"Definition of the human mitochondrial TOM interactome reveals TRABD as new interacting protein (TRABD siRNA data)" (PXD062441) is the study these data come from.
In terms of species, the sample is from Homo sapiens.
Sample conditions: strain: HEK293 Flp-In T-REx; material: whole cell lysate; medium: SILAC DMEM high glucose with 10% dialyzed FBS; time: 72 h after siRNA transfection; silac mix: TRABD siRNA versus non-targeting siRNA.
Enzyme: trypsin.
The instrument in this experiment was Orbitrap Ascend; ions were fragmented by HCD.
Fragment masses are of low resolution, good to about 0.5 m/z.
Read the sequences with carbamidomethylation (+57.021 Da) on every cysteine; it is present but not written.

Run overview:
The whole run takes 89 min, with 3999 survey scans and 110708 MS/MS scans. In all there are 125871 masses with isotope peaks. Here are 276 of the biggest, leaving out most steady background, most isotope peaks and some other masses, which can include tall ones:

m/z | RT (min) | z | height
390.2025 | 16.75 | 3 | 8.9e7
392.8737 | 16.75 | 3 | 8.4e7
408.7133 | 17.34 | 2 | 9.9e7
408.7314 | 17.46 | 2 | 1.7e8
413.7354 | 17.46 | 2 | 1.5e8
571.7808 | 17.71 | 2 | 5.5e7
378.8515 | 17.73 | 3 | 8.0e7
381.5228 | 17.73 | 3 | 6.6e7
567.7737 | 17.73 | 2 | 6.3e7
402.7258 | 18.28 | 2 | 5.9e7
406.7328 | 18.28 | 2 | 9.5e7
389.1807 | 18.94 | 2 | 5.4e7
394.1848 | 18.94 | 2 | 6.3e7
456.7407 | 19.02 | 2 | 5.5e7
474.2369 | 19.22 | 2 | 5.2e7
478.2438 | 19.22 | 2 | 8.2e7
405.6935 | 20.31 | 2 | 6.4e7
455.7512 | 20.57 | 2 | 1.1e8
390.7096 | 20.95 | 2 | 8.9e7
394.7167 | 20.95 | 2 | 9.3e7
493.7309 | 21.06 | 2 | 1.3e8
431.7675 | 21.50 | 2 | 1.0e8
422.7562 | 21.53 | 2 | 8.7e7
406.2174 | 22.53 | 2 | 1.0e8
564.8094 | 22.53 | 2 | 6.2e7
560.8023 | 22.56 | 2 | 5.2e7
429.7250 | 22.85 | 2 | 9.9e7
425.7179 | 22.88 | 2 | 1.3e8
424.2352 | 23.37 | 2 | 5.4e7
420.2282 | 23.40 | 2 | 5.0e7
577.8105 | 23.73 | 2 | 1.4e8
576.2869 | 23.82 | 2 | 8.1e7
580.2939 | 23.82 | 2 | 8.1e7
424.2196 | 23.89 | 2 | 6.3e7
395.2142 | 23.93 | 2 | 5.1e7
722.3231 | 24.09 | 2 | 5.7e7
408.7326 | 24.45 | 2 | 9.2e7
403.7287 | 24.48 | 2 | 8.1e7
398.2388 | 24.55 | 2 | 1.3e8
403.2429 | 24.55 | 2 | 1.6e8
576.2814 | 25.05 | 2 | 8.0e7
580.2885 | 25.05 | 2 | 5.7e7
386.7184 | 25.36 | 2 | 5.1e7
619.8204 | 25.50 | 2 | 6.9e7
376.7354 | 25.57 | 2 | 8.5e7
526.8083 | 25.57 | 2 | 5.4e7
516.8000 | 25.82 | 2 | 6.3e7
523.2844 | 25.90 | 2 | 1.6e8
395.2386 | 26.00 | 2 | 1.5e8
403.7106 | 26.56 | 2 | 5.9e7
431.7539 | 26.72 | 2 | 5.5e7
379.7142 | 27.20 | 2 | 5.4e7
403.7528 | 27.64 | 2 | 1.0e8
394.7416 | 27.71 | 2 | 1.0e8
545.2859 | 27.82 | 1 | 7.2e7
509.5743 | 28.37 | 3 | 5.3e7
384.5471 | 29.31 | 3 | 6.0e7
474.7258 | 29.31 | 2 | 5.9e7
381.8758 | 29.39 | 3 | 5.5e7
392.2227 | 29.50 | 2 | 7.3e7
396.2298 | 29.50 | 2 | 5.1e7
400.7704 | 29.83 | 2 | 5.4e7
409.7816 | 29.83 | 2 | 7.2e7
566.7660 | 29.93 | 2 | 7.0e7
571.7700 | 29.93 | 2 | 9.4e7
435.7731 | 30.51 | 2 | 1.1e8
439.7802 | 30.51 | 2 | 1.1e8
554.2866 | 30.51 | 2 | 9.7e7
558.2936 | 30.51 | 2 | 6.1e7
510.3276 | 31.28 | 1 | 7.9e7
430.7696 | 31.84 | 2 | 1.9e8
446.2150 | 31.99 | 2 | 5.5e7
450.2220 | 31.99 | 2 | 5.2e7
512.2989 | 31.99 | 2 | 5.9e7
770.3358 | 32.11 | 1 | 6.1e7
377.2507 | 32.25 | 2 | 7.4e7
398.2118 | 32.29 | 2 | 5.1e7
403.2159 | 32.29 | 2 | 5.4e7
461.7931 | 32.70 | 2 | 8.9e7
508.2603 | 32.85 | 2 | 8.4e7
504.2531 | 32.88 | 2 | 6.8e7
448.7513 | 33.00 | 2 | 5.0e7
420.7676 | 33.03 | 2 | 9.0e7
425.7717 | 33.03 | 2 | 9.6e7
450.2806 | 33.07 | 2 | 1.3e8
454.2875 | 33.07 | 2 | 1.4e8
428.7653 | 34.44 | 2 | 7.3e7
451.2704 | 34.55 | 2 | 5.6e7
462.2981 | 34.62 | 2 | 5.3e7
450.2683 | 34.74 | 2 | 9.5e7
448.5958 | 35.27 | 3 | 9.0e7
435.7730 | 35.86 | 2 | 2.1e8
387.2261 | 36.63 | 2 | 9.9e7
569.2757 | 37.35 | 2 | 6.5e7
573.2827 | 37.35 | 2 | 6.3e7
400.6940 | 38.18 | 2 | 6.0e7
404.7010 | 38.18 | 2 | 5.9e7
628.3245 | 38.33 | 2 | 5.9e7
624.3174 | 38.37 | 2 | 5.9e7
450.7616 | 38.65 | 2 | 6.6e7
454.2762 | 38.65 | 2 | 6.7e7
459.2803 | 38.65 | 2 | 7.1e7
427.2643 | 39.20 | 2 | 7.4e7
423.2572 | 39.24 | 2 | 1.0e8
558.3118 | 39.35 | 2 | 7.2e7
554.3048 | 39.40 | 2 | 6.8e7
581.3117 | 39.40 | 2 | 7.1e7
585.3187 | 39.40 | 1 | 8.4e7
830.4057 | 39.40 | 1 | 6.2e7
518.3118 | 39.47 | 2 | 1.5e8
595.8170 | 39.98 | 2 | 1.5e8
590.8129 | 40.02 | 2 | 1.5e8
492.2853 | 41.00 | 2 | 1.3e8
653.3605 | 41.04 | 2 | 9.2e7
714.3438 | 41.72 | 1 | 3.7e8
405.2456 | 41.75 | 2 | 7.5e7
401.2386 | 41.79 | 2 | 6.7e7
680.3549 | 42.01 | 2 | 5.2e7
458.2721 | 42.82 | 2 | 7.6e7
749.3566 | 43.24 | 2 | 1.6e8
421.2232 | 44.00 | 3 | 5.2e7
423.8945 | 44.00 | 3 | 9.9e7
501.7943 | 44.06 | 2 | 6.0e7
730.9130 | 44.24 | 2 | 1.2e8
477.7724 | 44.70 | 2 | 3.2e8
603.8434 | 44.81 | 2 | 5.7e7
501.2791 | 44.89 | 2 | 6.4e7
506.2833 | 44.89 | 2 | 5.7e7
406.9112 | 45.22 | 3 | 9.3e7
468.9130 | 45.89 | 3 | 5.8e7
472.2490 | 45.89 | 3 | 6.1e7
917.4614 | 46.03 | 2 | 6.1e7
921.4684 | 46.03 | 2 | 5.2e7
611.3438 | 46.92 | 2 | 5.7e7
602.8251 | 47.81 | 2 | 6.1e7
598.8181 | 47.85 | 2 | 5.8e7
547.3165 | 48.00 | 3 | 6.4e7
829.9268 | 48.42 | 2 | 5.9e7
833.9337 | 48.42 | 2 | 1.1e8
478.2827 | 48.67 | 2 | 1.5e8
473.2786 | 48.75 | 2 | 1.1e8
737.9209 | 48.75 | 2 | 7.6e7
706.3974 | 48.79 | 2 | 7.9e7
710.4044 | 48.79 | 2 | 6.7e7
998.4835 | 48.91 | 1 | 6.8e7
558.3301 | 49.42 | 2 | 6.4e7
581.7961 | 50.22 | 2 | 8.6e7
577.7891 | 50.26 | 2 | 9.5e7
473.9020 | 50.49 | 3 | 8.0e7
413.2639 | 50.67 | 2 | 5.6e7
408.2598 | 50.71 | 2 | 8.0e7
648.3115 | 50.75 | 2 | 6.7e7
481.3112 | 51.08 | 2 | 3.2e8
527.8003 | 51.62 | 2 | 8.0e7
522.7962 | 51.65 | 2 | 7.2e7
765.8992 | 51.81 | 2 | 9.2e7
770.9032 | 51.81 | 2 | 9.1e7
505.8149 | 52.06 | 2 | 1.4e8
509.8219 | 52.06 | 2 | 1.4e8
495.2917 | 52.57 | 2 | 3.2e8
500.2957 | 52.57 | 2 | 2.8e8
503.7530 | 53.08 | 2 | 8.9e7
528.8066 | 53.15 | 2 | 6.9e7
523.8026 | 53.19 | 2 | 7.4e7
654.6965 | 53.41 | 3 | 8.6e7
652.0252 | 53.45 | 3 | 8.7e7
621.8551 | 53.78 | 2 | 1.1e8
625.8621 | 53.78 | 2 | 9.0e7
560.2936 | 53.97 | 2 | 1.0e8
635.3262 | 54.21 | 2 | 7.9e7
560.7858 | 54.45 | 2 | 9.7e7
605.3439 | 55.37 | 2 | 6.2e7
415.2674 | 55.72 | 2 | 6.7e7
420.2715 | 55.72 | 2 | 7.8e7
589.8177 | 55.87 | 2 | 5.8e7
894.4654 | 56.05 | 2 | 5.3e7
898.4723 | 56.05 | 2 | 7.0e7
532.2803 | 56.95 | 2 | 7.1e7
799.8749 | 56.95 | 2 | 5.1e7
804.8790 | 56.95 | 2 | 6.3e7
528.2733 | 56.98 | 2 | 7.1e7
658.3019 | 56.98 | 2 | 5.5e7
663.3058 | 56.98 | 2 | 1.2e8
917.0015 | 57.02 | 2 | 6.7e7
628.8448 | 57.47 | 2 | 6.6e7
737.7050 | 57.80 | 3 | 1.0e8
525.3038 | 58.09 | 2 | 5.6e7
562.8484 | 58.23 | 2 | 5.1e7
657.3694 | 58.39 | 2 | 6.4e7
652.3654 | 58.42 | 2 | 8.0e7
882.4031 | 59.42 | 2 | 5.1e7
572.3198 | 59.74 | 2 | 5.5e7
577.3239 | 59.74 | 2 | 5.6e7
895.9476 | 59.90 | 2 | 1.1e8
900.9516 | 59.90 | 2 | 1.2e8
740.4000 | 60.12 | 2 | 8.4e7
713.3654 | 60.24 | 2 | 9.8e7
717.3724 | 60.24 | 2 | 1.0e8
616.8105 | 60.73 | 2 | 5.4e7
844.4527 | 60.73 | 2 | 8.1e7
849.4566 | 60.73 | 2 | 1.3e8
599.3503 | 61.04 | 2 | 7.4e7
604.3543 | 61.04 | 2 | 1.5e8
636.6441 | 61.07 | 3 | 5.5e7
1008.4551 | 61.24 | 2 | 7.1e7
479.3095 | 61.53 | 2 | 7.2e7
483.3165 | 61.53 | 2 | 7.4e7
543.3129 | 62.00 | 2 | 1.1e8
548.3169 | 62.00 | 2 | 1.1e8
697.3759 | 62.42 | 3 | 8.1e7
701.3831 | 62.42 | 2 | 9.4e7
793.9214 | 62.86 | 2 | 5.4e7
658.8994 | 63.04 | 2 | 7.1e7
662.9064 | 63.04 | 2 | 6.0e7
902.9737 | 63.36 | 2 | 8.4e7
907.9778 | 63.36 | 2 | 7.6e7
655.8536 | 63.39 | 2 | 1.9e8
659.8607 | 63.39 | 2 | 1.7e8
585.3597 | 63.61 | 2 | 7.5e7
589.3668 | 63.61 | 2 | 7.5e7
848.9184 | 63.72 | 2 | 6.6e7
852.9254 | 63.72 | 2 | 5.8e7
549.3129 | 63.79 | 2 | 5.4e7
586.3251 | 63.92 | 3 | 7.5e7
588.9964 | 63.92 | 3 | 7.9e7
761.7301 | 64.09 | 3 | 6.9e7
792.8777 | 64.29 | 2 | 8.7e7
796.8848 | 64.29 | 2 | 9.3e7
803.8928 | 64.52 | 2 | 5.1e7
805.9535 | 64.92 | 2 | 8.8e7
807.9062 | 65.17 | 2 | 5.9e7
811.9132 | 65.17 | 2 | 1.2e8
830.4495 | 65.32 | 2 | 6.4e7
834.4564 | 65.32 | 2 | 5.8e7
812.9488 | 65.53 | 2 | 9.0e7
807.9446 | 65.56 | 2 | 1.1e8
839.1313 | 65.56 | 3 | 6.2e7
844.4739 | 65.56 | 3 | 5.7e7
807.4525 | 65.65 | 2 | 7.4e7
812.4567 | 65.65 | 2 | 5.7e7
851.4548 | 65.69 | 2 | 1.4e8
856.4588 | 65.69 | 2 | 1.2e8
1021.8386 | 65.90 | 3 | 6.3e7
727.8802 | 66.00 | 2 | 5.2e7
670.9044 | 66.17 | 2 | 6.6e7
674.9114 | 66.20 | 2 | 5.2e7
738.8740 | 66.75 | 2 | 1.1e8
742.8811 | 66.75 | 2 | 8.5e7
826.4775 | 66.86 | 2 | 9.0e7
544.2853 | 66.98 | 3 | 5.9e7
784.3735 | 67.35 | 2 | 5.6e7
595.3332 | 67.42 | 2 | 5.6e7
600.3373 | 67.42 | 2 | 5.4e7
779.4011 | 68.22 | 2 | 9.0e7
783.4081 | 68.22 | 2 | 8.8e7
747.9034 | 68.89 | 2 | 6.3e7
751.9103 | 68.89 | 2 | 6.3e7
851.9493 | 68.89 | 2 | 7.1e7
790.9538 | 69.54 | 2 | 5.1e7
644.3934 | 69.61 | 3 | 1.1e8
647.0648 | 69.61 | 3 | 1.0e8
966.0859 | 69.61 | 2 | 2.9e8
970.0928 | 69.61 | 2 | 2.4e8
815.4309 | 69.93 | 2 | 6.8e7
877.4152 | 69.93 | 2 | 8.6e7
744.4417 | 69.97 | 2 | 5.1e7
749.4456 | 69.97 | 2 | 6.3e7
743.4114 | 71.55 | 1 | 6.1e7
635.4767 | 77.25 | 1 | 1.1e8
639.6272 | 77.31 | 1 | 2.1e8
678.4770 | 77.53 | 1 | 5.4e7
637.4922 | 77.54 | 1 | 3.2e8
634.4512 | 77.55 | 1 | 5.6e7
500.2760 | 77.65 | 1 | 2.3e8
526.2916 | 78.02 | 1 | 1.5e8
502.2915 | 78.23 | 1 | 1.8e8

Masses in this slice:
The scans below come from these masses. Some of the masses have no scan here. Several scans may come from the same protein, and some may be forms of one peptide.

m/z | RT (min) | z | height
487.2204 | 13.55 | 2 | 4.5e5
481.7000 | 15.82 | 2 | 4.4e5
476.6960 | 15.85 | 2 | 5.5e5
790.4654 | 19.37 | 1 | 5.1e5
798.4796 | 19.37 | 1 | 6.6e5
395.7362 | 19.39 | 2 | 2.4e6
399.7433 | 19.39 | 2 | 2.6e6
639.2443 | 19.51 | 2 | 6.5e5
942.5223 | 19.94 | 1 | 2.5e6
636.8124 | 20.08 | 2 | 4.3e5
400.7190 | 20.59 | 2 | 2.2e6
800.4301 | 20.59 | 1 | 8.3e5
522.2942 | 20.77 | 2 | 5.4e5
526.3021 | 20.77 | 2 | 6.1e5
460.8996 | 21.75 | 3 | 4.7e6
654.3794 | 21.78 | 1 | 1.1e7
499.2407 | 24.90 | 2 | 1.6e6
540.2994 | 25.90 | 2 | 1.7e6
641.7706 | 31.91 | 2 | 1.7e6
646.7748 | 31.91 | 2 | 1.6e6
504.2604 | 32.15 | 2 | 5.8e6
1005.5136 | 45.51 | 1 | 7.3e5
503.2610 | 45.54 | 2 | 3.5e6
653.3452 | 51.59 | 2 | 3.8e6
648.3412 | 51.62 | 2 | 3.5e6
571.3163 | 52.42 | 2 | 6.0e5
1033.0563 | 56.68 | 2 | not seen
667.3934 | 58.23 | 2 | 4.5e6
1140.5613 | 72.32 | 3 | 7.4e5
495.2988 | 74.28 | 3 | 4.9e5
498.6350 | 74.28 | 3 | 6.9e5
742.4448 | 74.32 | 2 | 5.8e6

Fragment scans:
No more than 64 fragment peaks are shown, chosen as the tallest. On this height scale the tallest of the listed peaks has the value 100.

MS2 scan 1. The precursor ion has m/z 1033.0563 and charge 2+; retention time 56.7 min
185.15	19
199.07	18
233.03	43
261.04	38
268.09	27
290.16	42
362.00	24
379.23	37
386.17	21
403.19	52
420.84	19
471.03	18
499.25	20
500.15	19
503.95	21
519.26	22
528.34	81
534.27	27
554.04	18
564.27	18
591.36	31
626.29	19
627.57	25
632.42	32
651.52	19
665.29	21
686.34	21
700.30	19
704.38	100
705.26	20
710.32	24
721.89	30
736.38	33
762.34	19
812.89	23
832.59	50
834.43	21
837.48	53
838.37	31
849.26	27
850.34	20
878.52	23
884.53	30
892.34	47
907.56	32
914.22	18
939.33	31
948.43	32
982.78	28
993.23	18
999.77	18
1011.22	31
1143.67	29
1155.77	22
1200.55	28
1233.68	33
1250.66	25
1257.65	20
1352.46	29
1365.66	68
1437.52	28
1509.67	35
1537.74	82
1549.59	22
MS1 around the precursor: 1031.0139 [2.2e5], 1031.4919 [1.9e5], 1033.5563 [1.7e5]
Assignment: VIR(+10.01)PLDQPSSFDATPYIK(+8.01) (strong)
Protein: Cullin-associated NEDD8-dissociated protein 1 (CAND1, Q86VP6)
Annotated peaks: 185.15 -> a2 | 268.09 -> y2 | 379.23 -> b3 | 528.34 -> y4 | 686.34 -> b6-H2O | 700.30 -> y6 | 704.38 -> b6 | 705.26 -> b6 13C | 832.59 -> b7 | 1233.68 -> y11 | 1250.66 -> b11 | 1365.66 -> b12 | 1537.74 -> b14

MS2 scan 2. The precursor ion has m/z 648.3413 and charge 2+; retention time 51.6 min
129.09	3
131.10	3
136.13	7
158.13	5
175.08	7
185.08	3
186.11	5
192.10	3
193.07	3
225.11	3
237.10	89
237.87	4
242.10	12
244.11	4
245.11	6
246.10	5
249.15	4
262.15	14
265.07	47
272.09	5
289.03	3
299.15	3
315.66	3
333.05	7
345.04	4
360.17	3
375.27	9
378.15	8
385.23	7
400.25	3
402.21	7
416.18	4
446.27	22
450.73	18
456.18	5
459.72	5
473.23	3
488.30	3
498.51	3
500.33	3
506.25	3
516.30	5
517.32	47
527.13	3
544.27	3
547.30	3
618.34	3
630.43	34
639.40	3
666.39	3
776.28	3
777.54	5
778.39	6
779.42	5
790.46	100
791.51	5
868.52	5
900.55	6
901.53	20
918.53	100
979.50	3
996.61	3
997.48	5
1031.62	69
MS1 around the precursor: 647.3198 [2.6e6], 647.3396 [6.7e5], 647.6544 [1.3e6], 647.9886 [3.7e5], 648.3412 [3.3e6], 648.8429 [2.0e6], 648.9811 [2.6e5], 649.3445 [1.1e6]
Assignment: TYIQCIAAISR (very strong)
Protein: Cullin-associated NEDD8-dissociated protein 1 (CAND1, Q86VP6)
Annotated peaks: 136.13 -> immonium Y | 158.13 -> y1-NH3 | 175.08 -> y1 | 237.10 -> a2 | 244.11 -> y2-H2O | 245.11 -> y2-NH3 | 262.15 -> y2 | 265.07 -> b2 | 360.17 -> b3-H2O | 375.27 -> y3 | 378.15 -> b3 | 446.27 -> y4 | 450.73 -> y8-H2O 2+ | 459.72 -> y8 2+ | 488.30 -> b4-H2O | 500.33 -> y5-NH3 | 506.25 -> b4 | 516.30 -> y9 2+ | 517.32 -> y5 | 630.43 -> y6 | 639.40 -> precursor-H2O 2+ | 666.39 -> b5 | 779.42 -> b6 | 790.46 -> y7 | 791.51 -> y7 13C | 900.55 -> y8-H2O | 901.53 -> y8-NH3 | 918.53 -> y8 | 1031.62 -> y9

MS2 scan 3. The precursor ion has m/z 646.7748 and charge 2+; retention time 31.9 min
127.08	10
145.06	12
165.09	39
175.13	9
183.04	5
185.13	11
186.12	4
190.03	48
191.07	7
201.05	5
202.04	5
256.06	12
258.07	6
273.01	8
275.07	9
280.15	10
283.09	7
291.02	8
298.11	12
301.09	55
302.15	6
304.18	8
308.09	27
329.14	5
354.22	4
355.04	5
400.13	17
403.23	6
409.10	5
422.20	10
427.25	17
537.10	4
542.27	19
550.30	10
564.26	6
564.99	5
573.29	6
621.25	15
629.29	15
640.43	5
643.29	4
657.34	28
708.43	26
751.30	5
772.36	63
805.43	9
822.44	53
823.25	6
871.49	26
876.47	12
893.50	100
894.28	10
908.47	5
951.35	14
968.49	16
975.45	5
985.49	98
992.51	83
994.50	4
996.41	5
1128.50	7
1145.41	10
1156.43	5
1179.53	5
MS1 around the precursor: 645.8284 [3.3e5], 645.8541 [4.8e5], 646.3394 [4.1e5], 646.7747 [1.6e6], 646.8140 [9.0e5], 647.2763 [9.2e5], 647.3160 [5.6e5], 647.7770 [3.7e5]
Assignment: FCNVDDDELR(+10.01) (very strong)
Protein: Cullin-associated NEDD8-dissociated protein 1 (CAND1, Q86VP6)
Annotated peaks: 185.13 -> y1 | 280.15 -> a2 | 298.11 -> y2 | 308.09 -> b2 | 329.14 -> y5 2+ | 422.20 -> b3 | 427.25 -> y3 | 542.27 -> y4 | 564.26 -> y9-H2O 2+ | 573.29 -> y9 2+ | 657.34 -> y5 | 751.30 -> b6 | 772.36 -> y6 | 871.49 -> y7 | 968.49 -> y8-NH3 | 985.49 -> y8 | 1128.50 -> y9-NH3 | 1145.41 -> y9

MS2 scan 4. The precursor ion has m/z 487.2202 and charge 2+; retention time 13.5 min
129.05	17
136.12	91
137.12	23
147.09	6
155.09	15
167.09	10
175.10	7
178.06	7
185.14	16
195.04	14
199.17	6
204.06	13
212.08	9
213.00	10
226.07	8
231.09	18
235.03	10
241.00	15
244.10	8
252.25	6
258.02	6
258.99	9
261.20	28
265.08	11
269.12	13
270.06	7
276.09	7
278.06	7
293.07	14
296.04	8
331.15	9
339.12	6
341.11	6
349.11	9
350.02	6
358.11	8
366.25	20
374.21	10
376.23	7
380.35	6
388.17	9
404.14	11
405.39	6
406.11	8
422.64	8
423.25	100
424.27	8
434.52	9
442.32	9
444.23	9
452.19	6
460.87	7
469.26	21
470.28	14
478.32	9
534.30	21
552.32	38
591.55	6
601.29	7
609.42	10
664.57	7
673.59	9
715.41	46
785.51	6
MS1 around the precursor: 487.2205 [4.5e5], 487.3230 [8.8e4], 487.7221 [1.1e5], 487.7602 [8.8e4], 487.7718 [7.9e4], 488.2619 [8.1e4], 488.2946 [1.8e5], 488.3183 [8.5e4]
Assignment: EEYEGPNK(+8.01) (very strong)
Protein: Splicing factor, proline- and glutamine-rich (SFPQ, P23246)
Annotated peaks: 136.12 -> immonium Y | 155.09 -> y1 | 231.09 -> a2 | 241.00 -> b2-H2O | 252.25 -> y2-NH3 | 258.99 -> b2 | 269.12 -> y2 | 366.25 -> y3 | 404.14 -> b3-H2O | 423.25 -> y4 | 424.27 -> y4 13C | 478.32 -> precursor-H2O 2+ | 534.30 -> y5-H2O | 552.32 -> y5 | 715.41 -> y6

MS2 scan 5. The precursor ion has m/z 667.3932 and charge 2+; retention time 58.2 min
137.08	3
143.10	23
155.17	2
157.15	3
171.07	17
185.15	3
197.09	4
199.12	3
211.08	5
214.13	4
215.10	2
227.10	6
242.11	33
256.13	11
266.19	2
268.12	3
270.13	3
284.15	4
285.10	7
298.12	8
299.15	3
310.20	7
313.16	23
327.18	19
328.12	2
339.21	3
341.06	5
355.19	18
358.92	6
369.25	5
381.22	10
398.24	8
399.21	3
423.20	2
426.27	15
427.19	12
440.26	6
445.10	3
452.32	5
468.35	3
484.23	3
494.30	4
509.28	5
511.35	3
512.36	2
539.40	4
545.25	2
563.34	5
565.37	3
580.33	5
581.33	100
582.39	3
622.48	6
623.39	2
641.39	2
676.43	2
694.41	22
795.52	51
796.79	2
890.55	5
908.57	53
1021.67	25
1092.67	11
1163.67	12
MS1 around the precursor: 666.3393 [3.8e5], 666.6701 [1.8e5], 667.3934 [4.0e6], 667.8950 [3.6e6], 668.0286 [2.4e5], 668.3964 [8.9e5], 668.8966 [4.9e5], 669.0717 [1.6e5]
Assignment: AVAALLTIPEAEK(+8.01) (very strong)
Protein: Cullin-associated NEDD8-dissociated protein 1 (CAND1, Q86VP6)
Annotated peaks: 137.08 -> y1-H2O | 143.10 -> a2 | 155.17 -> y1 | 171.07 -> b2 | 214.13 -> a3 | 242.11 -> b3 | 266.19 -> y2-H2O | 284.15 -> y2 | 285.10 -> a4 | 313.16 -> b4 | 355.19 -> y3 | 426.27 -> b5 | 484.23 -> y4 | 539.40 -> b6 | 563.34 -> y5-H2O | 581.33 -> y5 | 622.48 -> b7-H2O | 623.39 -> b7-H2O 13C | 676.43 -> y6-H2O | 694.41 -> y6 | 795.52 -> y7 | 890.55 -> y8-H2O | 908.57 -> y8 | 1021.67 -> y9 | 1092.67 -> y10 | 1163.67 -> y11

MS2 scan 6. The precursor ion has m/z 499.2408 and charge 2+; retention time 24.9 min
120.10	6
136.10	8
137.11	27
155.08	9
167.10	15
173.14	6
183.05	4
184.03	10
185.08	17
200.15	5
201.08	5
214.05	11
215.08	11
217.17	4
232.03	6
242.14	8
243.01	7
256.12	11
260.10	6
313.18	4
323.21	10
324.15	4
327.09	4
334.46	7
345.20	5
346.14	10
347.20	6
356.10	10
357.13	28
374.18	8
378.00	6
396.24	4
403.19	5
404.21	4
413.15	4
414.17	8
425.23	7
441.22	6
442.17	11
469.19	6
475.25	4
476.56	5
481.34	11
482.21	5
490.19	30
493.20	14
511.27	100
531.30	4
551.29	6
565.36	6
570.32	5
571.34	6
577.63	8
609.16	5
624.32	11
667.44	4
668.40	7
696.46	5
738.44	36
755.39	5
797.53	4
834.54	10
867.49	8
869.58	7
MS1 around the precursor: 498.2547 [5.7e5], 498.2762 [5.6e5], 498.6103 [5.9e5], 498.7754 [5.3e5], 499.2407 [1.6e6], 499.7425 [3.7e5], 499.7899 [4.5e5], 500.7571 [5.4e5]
Assignment: QMNIPGGDR(+10.01) (very strong)
Protein: Testin (TES, Q9UGI8)
Annotated peaks: 167.10 -> y1-H2O | 185.08 -> y1 | 232.03 -> a2 | 242.14 -> b2-H2O | 256.12 -> y5 2+ | 260.10 -> b2 | 346.14 -> a3 | 356.10 -> b3-H2O | 357.13 -> y3 or b3-NH3 | 374.18 -> b3 | 396.24 -> y4-H2O | 414.17 -> y4 | 469.19 -> b4-H2O | 490.19 -> precursor-H2O 2+ | 493.20 -> y5-H2O | 511.27 -> y5 | 624.32 -> y6 | 738.44 -> y7

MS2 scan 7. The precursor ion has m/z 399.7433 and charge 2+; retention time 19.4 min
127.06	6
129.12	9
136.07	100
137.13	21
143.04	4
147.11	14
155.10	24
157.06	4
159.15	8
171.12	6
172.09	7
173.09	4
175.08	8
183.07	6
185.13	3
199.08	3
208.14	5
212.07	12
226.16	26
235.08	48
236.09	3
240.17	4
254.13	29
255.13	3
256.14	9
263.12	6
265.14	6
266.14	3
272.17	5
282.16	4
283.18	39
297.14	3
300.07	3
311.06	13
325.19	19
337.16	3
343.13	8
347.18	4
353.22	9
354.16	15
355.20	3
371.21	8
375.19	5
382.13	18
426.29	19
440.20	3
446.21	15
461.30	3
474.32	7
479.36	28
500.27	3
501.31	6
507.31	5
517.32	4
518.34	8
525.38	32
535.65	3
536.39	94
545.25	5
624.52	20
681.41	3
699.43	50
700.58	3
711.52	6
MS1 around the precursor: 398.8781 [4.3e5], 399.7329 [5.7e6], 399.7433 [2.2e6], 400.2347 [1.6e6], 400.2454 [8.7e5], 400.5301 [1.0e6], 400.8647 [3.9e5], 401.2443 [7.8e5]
Assignment: SSVVTAVK(+8.01) (very strong)
Protein: Cullin-associated NEDD8-dissociated protein 1 (CAND1, Q86VP6)
Annotated peaks: 147.11 -> a2 | 155.10 -> y1 | 157.06 -> b2-H2O | 175.08 -> b2 | 254.13 -> y2 | 256.14 -> b3-H2O | 325.19 -> y3 | 426.29 -> y4 | 446.21 -> a5 | 474.32 -> b5 | 507.31 -> y5-H2O | 517.32 -> a6 | 525.38 -> y5 | 545.25 -> b6 | 624.52 -> y6 | 711.52 -> y7

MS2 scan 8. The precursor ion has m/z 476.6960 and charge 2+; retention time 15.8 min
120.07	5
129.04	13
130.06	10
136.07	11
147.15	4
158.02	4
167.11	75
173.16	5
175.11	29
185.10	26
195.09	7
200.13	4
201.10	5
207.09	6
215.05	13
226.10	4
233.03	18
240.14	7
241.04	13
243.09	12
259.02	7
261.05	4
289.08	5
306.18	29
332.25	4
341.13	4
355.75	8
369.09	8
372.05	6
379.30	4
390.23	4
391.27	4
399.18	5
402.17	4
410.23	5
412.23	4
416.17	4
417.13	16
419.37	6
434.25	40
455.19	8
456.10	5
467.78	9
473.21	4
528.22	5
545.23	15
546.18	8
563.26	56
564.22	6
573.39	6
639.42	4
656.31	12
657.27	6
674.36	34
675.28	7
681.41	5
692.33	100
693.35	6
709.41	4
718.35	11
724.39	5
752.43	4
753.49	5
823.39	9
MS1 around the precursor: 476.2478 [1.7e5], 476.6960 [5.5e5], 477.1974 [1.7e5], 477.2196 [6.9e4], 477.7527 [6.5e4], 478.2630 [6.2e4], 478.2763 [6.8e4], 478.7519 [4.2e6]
Assignment: EMEEQMR (very strong)
Protein: Splicing factor, proline- and glutamine-rich (SFPQ, P23246)
Annotated peaks: 175.11 -> y1 | 233.03 -> a2 | 243.09 -> b2-H2O | 261.05 -> b2 | 306.18 -> y2 | 372.05 -> b3-H2O | 390.23 -> b3 | 412.23 -> y6 2+ | 417.13 -> y3-NH3 | 434.25 -> y3 | 467.78 -> precursor-H2O 2+ | 545.23 -> y4-H2O | 563.26 -> y4 | 564.22 -> y4 13C | 674.36 -> y5-H2O | 692.33 -> y5 | 693.35 -> y5 13C | 823.39 -> y6

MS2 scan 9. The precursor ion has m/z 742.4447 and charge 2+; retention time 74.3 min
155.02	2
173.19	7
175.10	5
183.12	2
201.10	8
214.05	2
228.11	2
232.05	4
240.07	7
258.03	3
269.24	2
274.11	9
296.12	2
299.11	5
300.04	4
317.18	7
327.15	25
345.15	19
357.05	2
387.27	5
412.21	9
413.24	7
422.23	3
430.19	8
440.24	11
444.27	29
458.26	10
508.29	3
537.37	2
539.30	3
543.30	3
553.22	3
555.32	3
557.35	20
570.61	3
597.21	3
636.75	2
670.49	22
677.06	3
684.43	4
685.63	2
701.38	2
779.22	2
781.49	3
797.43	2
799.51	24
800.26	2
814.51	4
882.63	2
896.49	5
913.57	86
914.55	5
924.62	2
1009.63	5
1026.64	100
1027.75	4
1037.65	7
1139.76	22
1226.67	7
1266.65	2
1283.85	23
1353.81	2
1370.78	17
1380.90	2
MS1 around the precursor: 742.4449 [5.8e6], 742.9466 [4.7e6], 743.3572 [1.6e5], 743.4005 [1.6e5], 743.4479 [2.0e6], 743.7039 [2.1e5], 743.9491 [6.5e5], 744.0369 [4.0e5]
Assignment: ISGSILNELIGLVR (very strong)
Protein: Cullin-associated NEDD8-dissociated protein 1 (CAND1, Q86VP6)
Annotated peaks: 173.19 -> a2 | 175.10 -> y1 | 183.12 -> b2-H2O | 201.10 -> b2 | 240.07 -> b3-H2O | 258.03 -> b3 | 274.11 -> y2 | 317.18 -> a4 | 327.15 -> b4-H2O | 345.15 -> b4 | 387.27 -> y3 | 430.19 -> a5 | 440.24 -> b5-H2O | 444.27 -> y4 | 458.26 -> b5 | 539.30 -> y5-H2O | 543.30 -> a6 | 553.22 -> b6-H2O | 557.35 -> y5 | 670.49 -> y6 | 781.49 -> y7-H2O | 797.43 -> b8-NH3 | 799.51 -> y7 | 814.51 -> b8 | 896.49 -> y8-NH3 | 913.57 -> y8 | 914.55 -> y8 13C | 1009.63 -> y9-NH3 | 1026.64 -> y9 | 1027.75 -> y9 13C | 1139.76 -> y10 | 1226.67 -> y11 | 1283.85 -> y12 | 1353.81 -> y13-NH3 | 1370.78 -> y13

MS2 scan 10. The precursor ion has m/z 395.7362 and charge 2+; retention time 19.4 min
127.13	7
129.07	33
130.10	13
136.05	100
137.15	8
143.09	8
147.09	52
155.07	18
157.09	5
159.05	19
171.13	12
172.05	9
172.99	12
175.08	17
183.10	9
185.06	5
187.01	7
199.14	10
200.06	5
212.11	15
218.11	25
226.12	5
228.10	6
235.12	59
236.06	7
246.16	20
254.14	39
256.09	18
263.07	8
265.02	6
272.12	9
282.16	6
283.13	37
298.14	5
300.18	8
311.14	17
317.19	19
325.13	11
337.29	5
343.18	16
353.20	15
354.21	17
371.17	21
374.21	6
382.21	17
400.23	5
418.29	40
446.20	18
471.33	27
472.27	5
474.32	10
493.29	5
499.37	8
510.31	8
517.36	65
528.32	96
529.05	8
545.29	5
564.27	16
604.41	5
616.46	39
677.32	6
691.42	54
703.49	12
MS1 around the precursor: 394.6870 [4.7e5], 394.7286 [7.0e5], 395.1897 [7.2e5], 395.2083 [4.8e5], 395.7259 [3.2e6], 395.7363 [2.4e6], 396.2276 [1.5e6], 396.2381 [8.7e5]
Relative to scan 7, the neutral mass is about 8.01 Da lighter. Shared peaks include that scan's b2, b5 and b6. Shifted by that mass: that scan's y3 to 317.19, y4 to 418.29, y5 to 517.36, y6 to 616.46, y7 to 703.49.
Assignment: SSVVTAVK (very strong)
Protein: Cullin-associated NEDD8-dissociated protein 1 (CAND1, Q86VP6)
Annotated peaks: 129.07 -> y1-H2O | 147.09 -> y1 or a2 | 157.09 -> b2-H2O | 175.08 -> b2 | 228.10 -> y2-H2O | 246.16 -> y2 or a3 | 256.09 -> b3-H2O | 317.19 -> y3 | 400.23 -> y4-H2O | 418.29 -> y4 | 474.32 -> b5 | 499.37 -> y5-H2O | 517.36 -> y5 | 545.29 -> b6 | 616.46 -> y6 | 703.49 -> y7

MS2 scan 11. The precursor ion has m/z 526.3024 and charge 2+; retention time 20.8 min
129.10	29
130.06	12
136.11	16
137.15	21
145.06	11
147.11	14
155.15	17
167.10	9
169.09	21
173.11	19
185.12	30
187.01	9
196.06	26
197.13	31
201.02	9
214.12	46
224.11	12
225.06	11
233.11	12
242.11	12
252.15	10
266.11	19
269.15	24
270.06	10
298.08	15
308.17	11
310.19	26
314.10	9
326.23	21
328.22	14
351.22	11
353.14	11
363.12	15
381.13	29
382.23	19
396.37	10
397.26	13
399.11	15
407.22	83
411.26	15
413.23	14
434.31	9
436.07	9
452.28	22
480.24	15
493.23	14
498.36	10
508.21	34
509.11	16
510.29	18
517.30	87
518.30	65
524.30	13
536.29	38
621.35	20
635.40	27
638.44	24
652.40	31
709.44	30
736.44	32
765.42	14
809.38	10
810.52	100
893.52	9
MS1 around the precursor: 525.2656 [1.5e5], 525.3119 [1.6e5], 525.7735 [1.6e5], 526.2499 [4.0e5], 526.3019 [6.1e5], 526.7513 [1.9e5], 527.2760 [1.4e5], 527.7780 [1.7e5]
Assignment: QITAQQINK(+8.01) (very strong)
Protein: Regulator of nonsense transcripts 1 (UPF1, Q92900)
Annotated peaks: 137.15 -> y1-H2O | 155.15 -> y1 | 214.12 -> a2 | 224.11 -> b2-H2O | 242.11 -> b2 | 252.15 -> y2-NH3 | 269.15 -> y2 | 326.23 -> b3-NH3 | 382.23 -> y3 | 397.26 -> b4-NH3 | 510.29 -> y4 | 517.30 -> precursor-H2O 2+ | 524.30 -> b5-H2O | 621.35 -> y5-NH3 | 638.44 -> y5 | 652.40 -> b6-H2O | 709.44 -> y6 | 765.42 -> b7-H2O | 810.52 -> y7

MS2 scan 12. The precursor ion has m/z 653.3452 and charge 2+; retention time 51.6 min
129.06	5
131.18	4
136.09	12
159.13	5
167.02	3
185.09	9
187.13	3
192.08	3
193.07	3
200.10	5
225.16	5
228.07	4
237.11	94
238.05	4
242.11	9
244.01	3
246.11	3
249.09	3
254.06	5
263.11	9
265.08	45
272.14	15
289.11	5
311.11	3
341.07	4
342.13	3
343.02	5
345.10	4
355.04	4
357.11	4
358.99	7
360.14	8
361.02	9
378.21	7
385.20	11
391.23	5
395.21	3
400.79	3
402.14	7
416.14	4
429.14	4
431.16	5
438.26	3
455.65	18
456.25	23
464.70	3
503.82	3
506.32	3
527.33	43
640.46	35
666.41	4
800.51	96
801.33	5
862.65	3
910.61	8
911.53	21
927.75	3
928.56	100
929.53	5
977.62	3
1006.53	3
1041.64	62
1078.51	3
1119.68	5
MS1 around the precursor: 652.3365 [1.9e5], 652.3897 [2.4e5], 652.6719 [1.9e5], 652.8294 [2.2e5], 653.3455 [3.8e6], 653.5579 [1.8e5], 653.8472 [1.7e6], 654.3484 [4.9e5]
Relative to scan 2, this peptide measures about 10.01 Da heavier. Recurring here: that scan's b2, b3, b4 and b5. Shifted by that mass: scan 2's y1 to 185.09, y2 to 272.14, y3 to 385.20, y4 to 456.25, y5 to 527.33.
Assignment: TYIQCIAAISR(+10.01) (very strong)
Protein: Cullin-associated NEDD8-dissociated protein 1 (CAND1, Q86VP6)
Annotated peaks: 136.09 -> immonium Y | 185.09 -> y1 | 237.11 -> a2 | 254.06 -> y2-H2O | 265.08 -> b2 | 272.14 -> y2 | 360.14 -> b3-H2O | 378.21 -> b3 | 385.20 -> y3 | 400.79 -> y7 2+ | 438.26 -> y4-H2O | 456.25 -> y4 | 506.32 -> b4 | 527.33 -> y5 | 640.46 -> y6 | 666.41 -> b5 | 800.51 -> y7 | 801.33 -> y7 13C | 911.53 -> y8-NH3 | 928.56 -> y8 | 929.53 -> y8 13C | 1006.53 -> a9 | 1041.64 -> y9

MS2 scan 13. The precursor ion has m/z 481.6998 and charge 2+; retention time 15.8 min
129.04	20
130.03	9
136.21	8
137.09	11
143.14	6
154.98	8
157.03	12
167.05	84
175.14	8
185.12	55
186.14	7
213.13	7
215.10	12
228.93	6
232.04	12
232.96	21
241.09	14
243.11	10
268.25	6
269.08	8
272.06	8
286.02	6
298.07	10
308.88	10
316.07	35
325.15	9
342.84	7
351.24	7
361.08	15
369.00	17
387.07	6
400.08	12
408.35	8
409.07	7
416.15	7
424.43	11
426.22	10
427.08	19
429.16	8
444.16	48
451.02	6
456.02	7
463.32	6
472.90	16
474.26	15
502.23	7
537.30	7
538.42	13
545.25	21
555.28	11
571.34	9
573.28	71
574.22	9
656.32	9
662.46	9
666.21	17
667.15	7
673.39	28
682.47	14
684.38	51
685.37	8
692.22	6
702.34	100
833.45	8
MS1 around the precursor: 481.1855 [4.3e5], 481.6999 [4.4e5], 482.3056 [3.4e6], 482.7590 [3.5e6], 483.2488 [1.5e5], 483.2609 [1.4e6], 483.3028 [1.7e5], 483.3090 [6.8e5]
Against scan 8, the neutral mass is about 10.01 Da heavier. Moved by the same mass: that scan's y1 to 185.12, y2 to 316.07, y3 to 444.16, y4 to 573.28, y5 to 702.34.
Assignment: EMEEQMR(+10.01) (very strong)
Protein: Splicing factor, proline- and glutamine-rich (SFPQ, P23246)
Annotated peaks: 167.05 -> y1-H2O | 185.12 -> y1 | 243.11 -> b2-H2O | 298.07 -> y2-H2O | 316.07 -> y2 | 426.22 -> y3-H2O | 444.16 -> y3 | 472.90 -> precursor-H2O 2+ | 555.28 -> y4-H2O | 573.28 -> y4 | 574.22 -> y4 13C | 702.34 -> y5 | 833.45 -> y6

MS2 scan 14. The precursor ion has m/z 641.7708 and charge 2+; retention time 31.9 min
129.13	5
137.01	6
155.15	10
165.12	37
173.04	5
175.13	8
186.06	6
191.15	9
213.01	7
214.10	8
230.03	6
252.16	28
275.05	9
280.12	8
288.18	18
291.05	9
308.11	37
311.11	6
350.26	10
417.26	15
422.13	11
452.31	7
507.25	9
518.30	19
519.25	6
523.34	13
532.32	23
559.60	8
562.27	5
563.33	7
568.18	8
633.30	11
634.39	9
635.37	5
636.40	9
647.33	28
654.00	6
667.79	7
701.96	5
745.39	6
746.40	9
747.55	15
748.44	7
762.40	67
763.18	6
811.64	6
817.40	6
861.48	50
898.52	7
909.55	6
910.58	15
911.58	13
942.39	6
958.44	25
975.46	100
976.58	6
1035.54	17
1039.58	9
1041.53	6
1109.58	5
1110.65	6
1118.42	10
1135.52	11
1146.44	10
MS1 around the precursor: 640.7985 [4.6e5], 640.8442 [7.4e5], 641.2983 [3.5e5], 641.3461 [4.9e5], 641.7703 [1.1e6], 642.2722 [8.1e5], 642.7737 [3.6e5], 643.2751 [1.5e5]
Against scan 3, this peptide measures about 10.01 Da lighter. The peaks in common include that scan's b2 and b3. Moved by the same mass: that scan's y1 to 175.13, y2 to 288.18, y3 to 417.26, y4 to 532.32, y5 to 647.33.
Assignment: FCNVDDDELR (very strong)
Protein: Cullin-associated NEDD8-dissociated protein 1 (CAND1, Q86VP6)
Annotated peaks: 175.13 -> y1 | 280.12 -> a2 | 288.18 -> y2 | 308.11 -> b2 | 417.26 -> y3 | 422.13 -> b3 | 532.32 -> y4 | 568.18 -> y9 2+ | 636.40 -> b5 | 647.33 -> y5 | 745.39 -> y6-NH3 | 762.40 -> y6 | 861.48 -> y7 | 958.44 -> y8-NH3 | 975.46 -> y8 | 976.58 -> y8 13C | 1118.42 -> y9-NH3 | 1135.52 -> y9

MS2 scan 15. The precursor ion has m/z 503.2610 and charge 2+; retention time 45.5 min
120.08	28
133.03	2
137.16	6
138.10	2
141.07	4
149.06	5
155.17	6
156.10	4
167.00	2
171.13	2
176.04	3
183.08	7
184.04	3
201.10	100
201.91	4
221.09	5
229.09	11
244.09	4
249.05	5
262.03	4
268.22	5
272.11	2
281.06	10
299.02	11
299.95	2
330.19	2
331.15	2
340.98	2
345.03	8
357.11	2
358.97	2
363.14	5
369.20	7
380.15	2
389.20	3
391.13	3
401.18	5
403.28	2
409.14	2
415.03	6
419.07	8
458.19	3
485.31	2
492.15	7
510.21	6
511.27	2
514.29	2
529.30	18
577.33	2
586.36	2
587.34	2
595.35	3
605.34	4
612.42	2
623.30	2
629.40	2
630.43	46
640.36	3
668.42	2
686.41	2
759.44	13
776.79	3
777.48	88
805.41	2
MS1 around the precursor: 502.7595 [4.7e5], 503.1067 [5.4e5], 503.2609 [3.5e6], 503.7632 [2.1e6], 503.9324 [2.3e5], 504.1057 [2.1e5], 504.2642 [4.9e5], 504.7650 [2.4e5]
Assignment: DLFTCTIK(+8.01) (very strong)
Protein: Cullin-associated NEDD8-dissociated protein 1 (CAND1, Q86VP6)
Annotated peaks: 120.08 -> immonium F | 137.16 -> y1-H2O | 155.17 -> y1 | 201.10 -> a2 | 229.09 -> b2 | 268.22 -> y2 | 369.20 -> y3 | 389.20 -> y6 2+ | 529.30 -> y4 | 612.42 -> y5-H2O | 630.43 -> y5 | 759.44 -> y6-H2O | 777.48 -> y6

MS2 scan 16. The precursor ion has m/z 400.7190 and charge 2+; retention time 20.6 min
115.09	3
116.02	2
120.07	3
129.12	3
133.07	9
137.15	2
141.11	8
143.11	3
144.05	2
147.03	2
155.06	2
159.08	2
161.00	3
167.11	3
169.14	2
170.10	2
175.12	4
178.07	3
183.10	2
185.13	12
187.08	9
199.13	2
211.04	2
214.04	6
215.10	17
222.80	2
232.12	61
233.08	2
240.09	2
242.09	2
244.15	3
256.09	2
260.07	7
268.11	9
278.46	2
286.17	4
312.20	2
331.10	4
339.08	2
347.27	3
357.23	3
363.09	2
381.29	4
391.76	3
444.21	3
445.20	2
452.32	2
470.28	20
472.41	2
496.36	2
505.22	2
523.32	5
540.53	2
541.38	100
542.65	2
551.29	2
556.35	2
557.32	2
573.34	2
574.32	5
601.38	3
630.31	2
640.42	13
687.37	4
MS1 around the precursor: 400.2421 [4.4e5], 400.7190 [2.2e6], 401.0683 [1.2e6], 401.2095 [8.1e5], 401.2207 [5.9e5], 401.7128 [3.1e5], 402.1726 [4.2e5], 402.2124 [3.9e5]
Assignment: CVAALTR(+10.01) (very strong)
Protein: Cullin-associated NEDD8-dissociated protein 1 (CAND1, Q86VP6)
Annotated peaks: 133.07 -> a1 | 167.11 -> y1-H2O | 185.13 -> y1 | 232.12 -> a2 | 242.09 -> b2-H2O | 260.07 -> b2 | 268.11 -> y2-H2O | 286.17 -> y2 | 331.10 -> b3 | 381.29 -> y3-H2O | 452.32 -> y4-H2O | 470.28 -> y4 | 523.32 -> y5-H2O | 541.38 -> y5 | 640.42 -> y6

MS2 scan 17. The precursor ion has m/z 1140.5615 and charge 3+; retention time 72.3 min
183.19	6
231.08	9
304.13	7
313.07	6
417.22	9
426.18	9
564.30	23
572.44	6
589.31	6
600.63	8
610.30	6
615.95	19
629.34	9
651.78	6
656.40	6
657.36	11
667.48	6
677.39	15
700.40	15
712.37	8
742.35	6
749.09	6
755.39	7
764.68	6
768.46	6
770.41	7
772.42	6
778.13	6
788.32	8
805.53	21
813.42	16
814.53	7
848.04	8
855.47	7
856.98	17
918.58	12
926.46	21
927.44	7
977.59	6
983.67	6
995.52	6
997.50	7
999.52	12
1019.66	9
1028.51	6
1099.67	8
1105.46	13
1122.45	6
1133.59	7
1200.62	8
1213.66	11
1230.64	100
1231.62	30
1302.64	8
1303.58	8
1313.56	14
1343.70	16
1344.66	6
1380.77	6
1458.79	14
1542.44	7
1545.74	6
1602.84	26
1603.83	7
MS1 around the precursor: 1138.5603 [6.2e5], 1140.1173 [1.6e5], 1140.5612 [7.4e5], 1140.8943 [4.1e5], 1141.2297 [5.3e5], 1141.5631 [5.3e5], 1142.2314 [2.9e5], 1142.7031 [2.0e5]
Assignment: unknown

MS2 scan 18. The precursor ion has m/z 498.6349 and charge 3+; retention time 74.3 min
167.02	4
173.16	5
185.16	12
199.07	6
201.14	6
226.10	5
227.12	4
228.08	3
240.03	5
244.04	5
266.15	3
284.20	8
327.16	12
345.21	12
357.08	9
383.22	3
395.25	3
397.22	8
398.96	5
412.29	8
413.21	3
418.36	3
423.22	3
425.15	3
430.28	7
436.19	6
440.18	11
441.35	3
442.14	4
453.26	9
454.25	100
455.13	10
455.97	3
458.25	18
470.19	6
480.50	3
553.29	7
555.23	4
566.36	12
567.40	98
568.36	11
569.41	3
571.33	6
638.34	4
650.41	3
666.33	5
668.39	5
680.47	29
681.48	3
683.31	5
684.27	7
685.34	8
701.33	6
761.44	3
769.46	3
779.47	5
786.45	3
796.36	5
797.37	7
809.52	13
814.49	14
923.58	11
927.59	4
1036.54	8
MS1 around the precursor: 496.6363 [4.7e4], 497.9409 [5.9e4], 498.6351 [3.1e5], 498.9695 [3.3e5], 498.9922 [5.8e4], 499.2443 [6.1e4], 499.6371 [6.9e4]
Against scan 9, this peptide measures about 10.01 Da heavier. The peaks in common include scan 9's b2, b4, b5 and b8. Shifted by that mass: scan 9's y1 to 185.16, y2 to 284.20, y3 to 397.22, y4 to 454.25, y5 to 567.40.
Assignment: ISGSILNELIGLVR(+10.01) (very strong)
Protein: Cullin-associated NEDD8-dissociated protein 1 (CAND1, Q86VP6)
Annotated peaks: 173.16 -> a2 | 185.16 -> y1 | 201.14 -> b2 | 266.15 -> y2-H2O | 284.20 -> y2 | 327.16 -> b4-H2O | 345.21 -> b4 | 397.22 -> y3 | 430.28 -> a5 | 440.18 -> b5-H2O | 441.35 -> b5-H2O 13C | 453.26 -> y8-H2O 2+ | 454.25 -> y4 | 455.13 -> y4 13C | 458.25 -> b5 | 566.36 -> y10-H2O 2+ | 567.40 -> y5 | 568.36 -> y5 13C | 571.33 -> b6 | 668.39 -> b7-NH3 | 680.47 -> y6 | 681.48 -> y6 13C | 685.34 -> b7 | 797.37 -> b8-NH3 | 809.52 -> y7 | 814.49 -> b8 | 923.58 -> y8 | 927.59 -> b9

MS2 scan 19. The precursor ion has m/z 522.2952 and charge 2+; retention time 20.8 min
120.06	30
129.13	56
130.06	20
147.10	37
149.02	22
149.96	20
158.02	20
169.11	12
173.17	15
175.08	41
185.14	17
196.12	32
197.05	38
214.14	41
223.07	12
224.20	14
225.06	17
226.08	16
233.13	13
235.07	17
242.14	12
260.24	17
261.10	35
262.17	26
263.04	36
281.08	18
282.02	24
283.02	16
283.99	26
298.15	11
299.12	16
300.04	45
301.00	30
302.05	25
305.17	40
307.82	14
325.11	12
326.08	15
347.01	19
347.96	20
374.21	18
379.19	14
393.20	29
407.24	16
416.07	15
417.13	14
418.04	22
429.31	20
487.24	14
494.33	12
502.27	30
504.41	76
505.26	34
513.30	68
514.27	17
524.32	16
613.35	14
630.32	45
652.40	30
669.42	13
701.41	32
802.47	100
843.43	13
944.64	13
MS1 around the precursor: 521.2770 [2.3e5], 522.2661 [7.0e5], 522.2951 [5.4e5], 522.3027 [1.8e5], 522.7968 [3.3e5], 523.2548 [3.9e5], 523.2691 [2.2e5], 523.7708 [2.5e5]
Compared with scan 11, the neutral mass is about 8.01 Da lighter. Recurring here: that scan's b2. Shifted by that mass: scan 11's y1 to 147.10, y2 to 261.10, y3 to 374.21, y4 to 502.27, y5 to 630.32.
Assignment: QITAQQINK (very strong)
Protein: Regulator of nonsense transcripts 1 (UPF1, Q92900)
Annotated peaks: 129.13 -> y1-H2O | 147.10 -> y1 | 214.14 -> a2 | 224.20 -> b2-H2O | 225.06 -> b2-NH3 | 242.14 -> b2 | 261.10 -> y2 | 325.11 -> b3-H2O | 326.08 -> b3-NH3 | 374.21 -> y3 | 502.27 -> y4 | 513.30 -> precursor-H2O 2+ | 524.32 -> b5-H2O | 613.35 -> y5-NH3 | 630.32 -> y5 | 701.41 -> y6 | 802.47 -> y7

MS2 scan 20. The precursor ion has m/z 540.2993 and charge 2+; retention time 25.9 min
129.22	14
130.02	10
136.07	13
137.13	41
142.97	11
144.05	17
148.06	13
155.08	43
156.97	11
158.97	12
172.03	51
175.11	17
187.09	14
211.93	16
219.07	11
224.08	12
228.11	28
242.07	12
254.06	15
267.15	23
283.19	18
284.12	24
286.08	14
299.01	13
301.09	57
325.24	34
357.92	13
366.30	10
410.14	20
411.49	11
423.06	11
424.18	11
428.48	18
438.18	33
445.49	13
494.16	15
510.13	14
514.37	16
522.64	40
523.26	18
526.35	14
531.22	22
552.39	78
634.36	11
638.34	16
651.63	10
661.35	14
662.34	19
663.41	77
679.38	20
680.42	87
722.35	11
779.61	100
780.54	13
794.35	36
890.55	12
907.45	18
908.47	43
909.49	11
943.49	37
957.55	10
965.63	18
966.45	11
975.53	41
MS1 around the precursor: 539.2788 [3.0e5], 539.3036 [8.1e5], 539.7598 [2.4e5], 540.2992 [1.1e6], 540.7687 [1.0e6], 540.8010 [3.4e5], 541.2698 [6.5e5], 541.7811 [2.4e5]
Assignment: NGEVQNLAVK(+8.01) (very strong)
Protein: Cullin-associated NEDD8-dissociated protein 1 (CAND1, Q86VP6) (or a close relative)
Annotated peaks: 137.13 -> y1-H2O | 144.05 -> a2 | 155.08 -> y1 | 172.03 -> b2 | 254.06 -> y2 | 284.12 -> b3-NH3 | 301.09 -> b3 | 325.24 -> y3 | 438.18 -> y4 | 510.13 -> b5-H2O | 531.22 -> precursor-H2O 2+ | 552.39 -> y5 | 663.41 -> y6-NH3 | 680.42 -> y6 | 779.61 -> y7 | 780.54 -> y7 13C | 890.55 -> y8-H2O | 907.45 -> b9-H2O | 908.47 -> y8 | 909.49 -> y8 13C | 965.63 -> y9 | 966.45 -> y9 13C

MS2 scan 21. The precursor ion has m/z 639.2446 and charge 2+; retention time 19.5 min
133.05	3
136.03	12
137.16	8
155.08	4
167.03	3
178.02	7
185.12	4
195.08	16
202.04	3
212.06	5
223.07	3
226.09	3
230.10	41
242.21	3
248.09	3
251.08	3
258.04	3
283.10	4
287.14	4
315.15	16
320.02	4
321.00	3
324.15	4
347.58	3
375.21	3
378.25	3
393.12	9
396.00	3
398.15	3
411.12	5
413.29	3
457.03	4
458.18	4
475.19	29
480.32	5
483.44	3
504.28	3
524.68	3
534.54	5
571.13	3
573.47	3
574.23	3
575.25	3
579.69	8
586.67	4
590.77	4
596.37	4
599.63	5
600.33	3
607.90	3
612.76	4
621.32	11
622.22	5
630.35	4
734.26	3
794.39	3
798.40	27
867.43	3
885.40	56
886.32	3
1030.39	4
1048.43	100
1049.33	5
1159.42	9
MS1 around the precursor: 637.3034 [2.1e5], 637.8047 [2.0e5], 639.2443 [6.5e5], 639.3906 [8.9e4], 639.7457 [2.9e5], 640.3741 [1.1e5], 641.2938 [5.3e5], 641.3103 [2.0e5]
Assignment: TQYSCYCCK(+8.01) (very strong)
Protein: Testin (TES, Q9UGI8)
Annotated peaks: 136.03 -> immonium Y | 155.08 -> y1 | 212.06 -> b2-H2O | 230.10 -> b2 | 315.15 -> y2 | 375.21 -> b3-H2O | 393.12 -> b3 | 475.19 -> y3 | 480.32 -> b4 | 524.68 -> y7 2+ | 579.69 -> y8-H2O 2+ | 621.32 -> y4-NH3 | 630.35 -> precursor-H2O 2+ | 798.40 -> y5 | 885.40 -> y6 | 886.32 -> y6 13C | 1030.39 -> y7-H2O | 1048.43 -> y7 | 1049.33 -> y7 13C | 1159.42 -> y8-NH3

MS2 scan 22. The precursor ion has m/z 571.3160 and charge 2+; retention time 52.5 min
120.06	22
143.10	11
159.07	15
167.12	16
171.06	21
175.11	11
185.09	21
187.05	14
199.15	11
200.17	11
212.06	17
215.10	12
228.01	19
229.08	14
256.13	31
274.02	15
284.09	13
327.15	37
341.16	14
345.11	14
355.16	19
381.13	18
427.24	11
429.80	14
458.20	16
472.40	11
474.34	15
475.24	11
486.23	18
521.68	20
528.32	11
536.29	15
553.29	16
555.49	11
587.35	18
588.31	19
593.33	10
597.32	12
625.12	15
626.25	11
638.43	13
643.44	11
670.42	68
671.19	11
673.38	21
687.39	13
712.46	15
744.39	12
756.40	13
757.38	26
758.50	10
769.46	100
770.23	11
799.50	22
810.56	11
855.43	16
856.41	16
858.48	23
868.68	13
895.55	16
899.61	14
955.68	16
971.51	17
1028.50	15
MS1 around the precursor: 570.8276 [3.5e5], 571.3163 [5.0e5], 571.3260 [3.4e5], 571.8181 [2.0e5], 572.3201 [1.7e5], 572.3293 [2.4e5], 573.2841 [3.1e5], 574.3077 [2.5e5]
Assignment: ADSVVVLLCR(+10.01) (very strong)
Protein: Regulator of nonsense transcripts 1 (UPF1, Q92900)
Annotated peaks: 159.07 -> a2 | 167.12 -> y1-H2O | 185.09 -> y1 | 187.05 -> b2 | 256.13 -> b3-H2O | 274.02 -> b3 | 327.15 -> y2-H2O | 345.11 -> y2 | 355.16 -> b4-H2O | 458.20 -> y3 | 553.29 -> b6-H2O or y4-H2O | 670.42 -> y5 | 769.46 -> y6 | 955.68 -> y8

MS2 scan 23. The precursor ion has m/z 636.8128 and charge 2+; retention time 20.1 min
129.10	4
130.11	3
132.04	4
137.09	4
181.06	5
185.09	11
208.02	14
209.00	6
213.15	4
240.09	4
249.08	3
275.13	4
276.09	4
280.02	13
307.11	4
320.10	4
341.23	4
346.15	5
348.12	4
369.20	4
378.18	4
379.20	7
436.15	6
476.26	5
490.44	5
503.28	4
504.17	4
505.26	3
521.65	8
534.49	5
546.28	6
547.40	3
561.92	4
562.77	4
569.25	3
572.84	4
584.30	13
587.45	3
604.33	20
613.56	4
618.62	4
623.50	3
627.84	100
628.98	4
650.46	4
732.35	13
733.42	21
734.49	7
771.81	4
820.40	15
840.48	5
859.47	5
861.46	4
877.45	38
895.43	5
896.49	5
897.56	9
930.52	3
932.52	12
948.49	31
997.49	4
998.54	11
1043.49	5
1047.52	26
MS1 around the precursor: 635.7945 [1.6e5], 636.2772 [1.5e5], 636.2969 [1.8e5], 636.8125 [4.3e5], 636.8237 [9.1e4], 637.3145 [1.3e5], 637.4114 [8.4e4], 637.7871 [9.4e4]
Assignment: QPVAGSEGAQYR(+10.01) (very strong)
Protein: Testin (TES, Q9UGI8)
Annotated peaks: 185.09 -> y1 | 208.02 -> b2-H2O | 307.11 -> b3-H2O | 348.12 -> y2 | 378.18 -> b4-H2O | 379.20 -> b4-NH3 | 436.15 -> b5-NH3 | 476.26 -> y3 | 572.84 -> y11 2+ | 604.33 -> y5 | 627.84 -> precursor-H2O 2+ | 733.42 -> y6 | 734.49 -> y6 13C | 820.40 -> y7 | 859.47 -> y8-H2O | 877.45 -> y8 | 930.52 -> y9-H2O | 948.49 -> y9 | 1047.52 -> y10

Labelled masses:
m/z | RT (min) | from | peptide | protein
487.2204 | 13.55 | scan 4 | EEYEGPNK(+8.01) | SFPQ
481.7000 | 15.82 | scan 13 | EMEEQMR(+10.01) | SFPQ
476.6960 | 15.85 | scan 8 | EMEEQMR | SFPQ
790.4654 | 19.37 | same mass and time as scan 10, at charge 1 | SSVVTAVK | CAND1
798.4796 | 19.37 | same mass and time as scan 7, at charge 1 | SSVVTAVK(+8.01) | CAND1
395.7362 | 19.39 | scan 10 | SSVVTAVK | CAND1
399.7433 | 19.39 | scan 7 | SSVVTAVK(+8.01) | CAND1
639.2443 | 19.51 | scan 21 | TQYSCYCCK(+8.01) | TES
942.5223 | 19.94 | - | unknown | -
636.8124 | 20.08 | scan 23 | QPVAGSEGAQYR(+10.01) | TES
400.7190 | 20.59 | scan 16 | CVAALTR(+10.01) | CAND1
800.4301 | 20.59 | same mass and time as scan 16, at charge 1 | CVAALTR(+10.01) | CAND1
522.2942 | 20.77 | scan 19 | QITAQQINK | UPF1
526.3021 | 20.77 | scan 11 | QITAQQINK(+8.01) | UPF1
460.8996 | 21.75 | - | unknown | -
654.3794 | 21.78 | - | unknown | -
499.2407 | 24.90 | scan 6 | QMNIPGGDR(+10.01) | TES
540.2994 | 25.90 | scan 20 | NGEVQNLAVK(+8.01) | CAND1 (or a close relative)
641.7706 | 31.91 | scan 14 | FCNVDDDELR | CAND1
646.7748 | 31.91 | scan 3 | FCNVDDDELR(+10.01) | CAND1
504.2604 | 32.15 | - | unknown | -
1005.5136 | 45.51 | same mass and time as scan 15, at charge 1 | DLFTCTIK(+8.01) | CAND1
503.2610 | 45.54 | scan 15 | DLFTCTIK(+8.01) | CAND1
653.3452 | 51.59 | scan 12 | TYIQCIAAISR(+10.01) | CAND1
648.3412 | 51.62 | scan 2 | TYIQCIAAISR | CAND1
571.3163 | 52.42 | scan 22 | ADSVVVLLCR(+10.01) | UPF1
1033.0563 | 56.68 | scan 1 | VIR(+10.01)PLDQPSSFDATPYIK(+8.01) | CAND1
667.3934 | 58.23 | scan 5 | AVAALLTIPEAEK(+8.01) | CAND1
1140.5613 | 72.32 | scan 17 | unknown | -
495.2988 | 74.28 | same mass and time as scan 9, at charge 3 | ISGSILNELIGLVR | CAND1
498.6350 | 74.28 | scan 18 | ISGSILNELIGLVR(+10.01) | CAND1
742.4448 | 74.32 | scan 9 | ISGSILNELIGLVR | CAND1

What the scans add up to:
- Scans 1, 2, 3, 5, 7, 9, 10, 12, 14, 15, 16, 18 and 20: 9 peptides of Cullin-associated NEDD8-dissociated protein 1 (CAND1, Q86VP6). These scans cover residues 61-70, 233-243, 263-272, 549-574, 730-743, 802-808, 983-990 and 1179-1191 of its 1230 residues. 1 of the peptides could also come from a close relative.
- Scans 4, 8 and 13: 2 peptides of Splicing factor, proline- and glutamine-rich (SFPQ, P23246). These scans cover residues 584-590 and 696-703 of its 707 residues.
- Scans 6, 21 and 23: 3 peptides of Testin (TES, Q9UGI8). These scans cover residues 135-146, 205-213 and 232-240 of its 421 residues.
- Scans 11, 19 and 22: 2 peptides of Regulator of nonsense transcripts 1 (UPF1, Q92900). These scans cover residues 201-210 and 256-264 of its 1129 residues.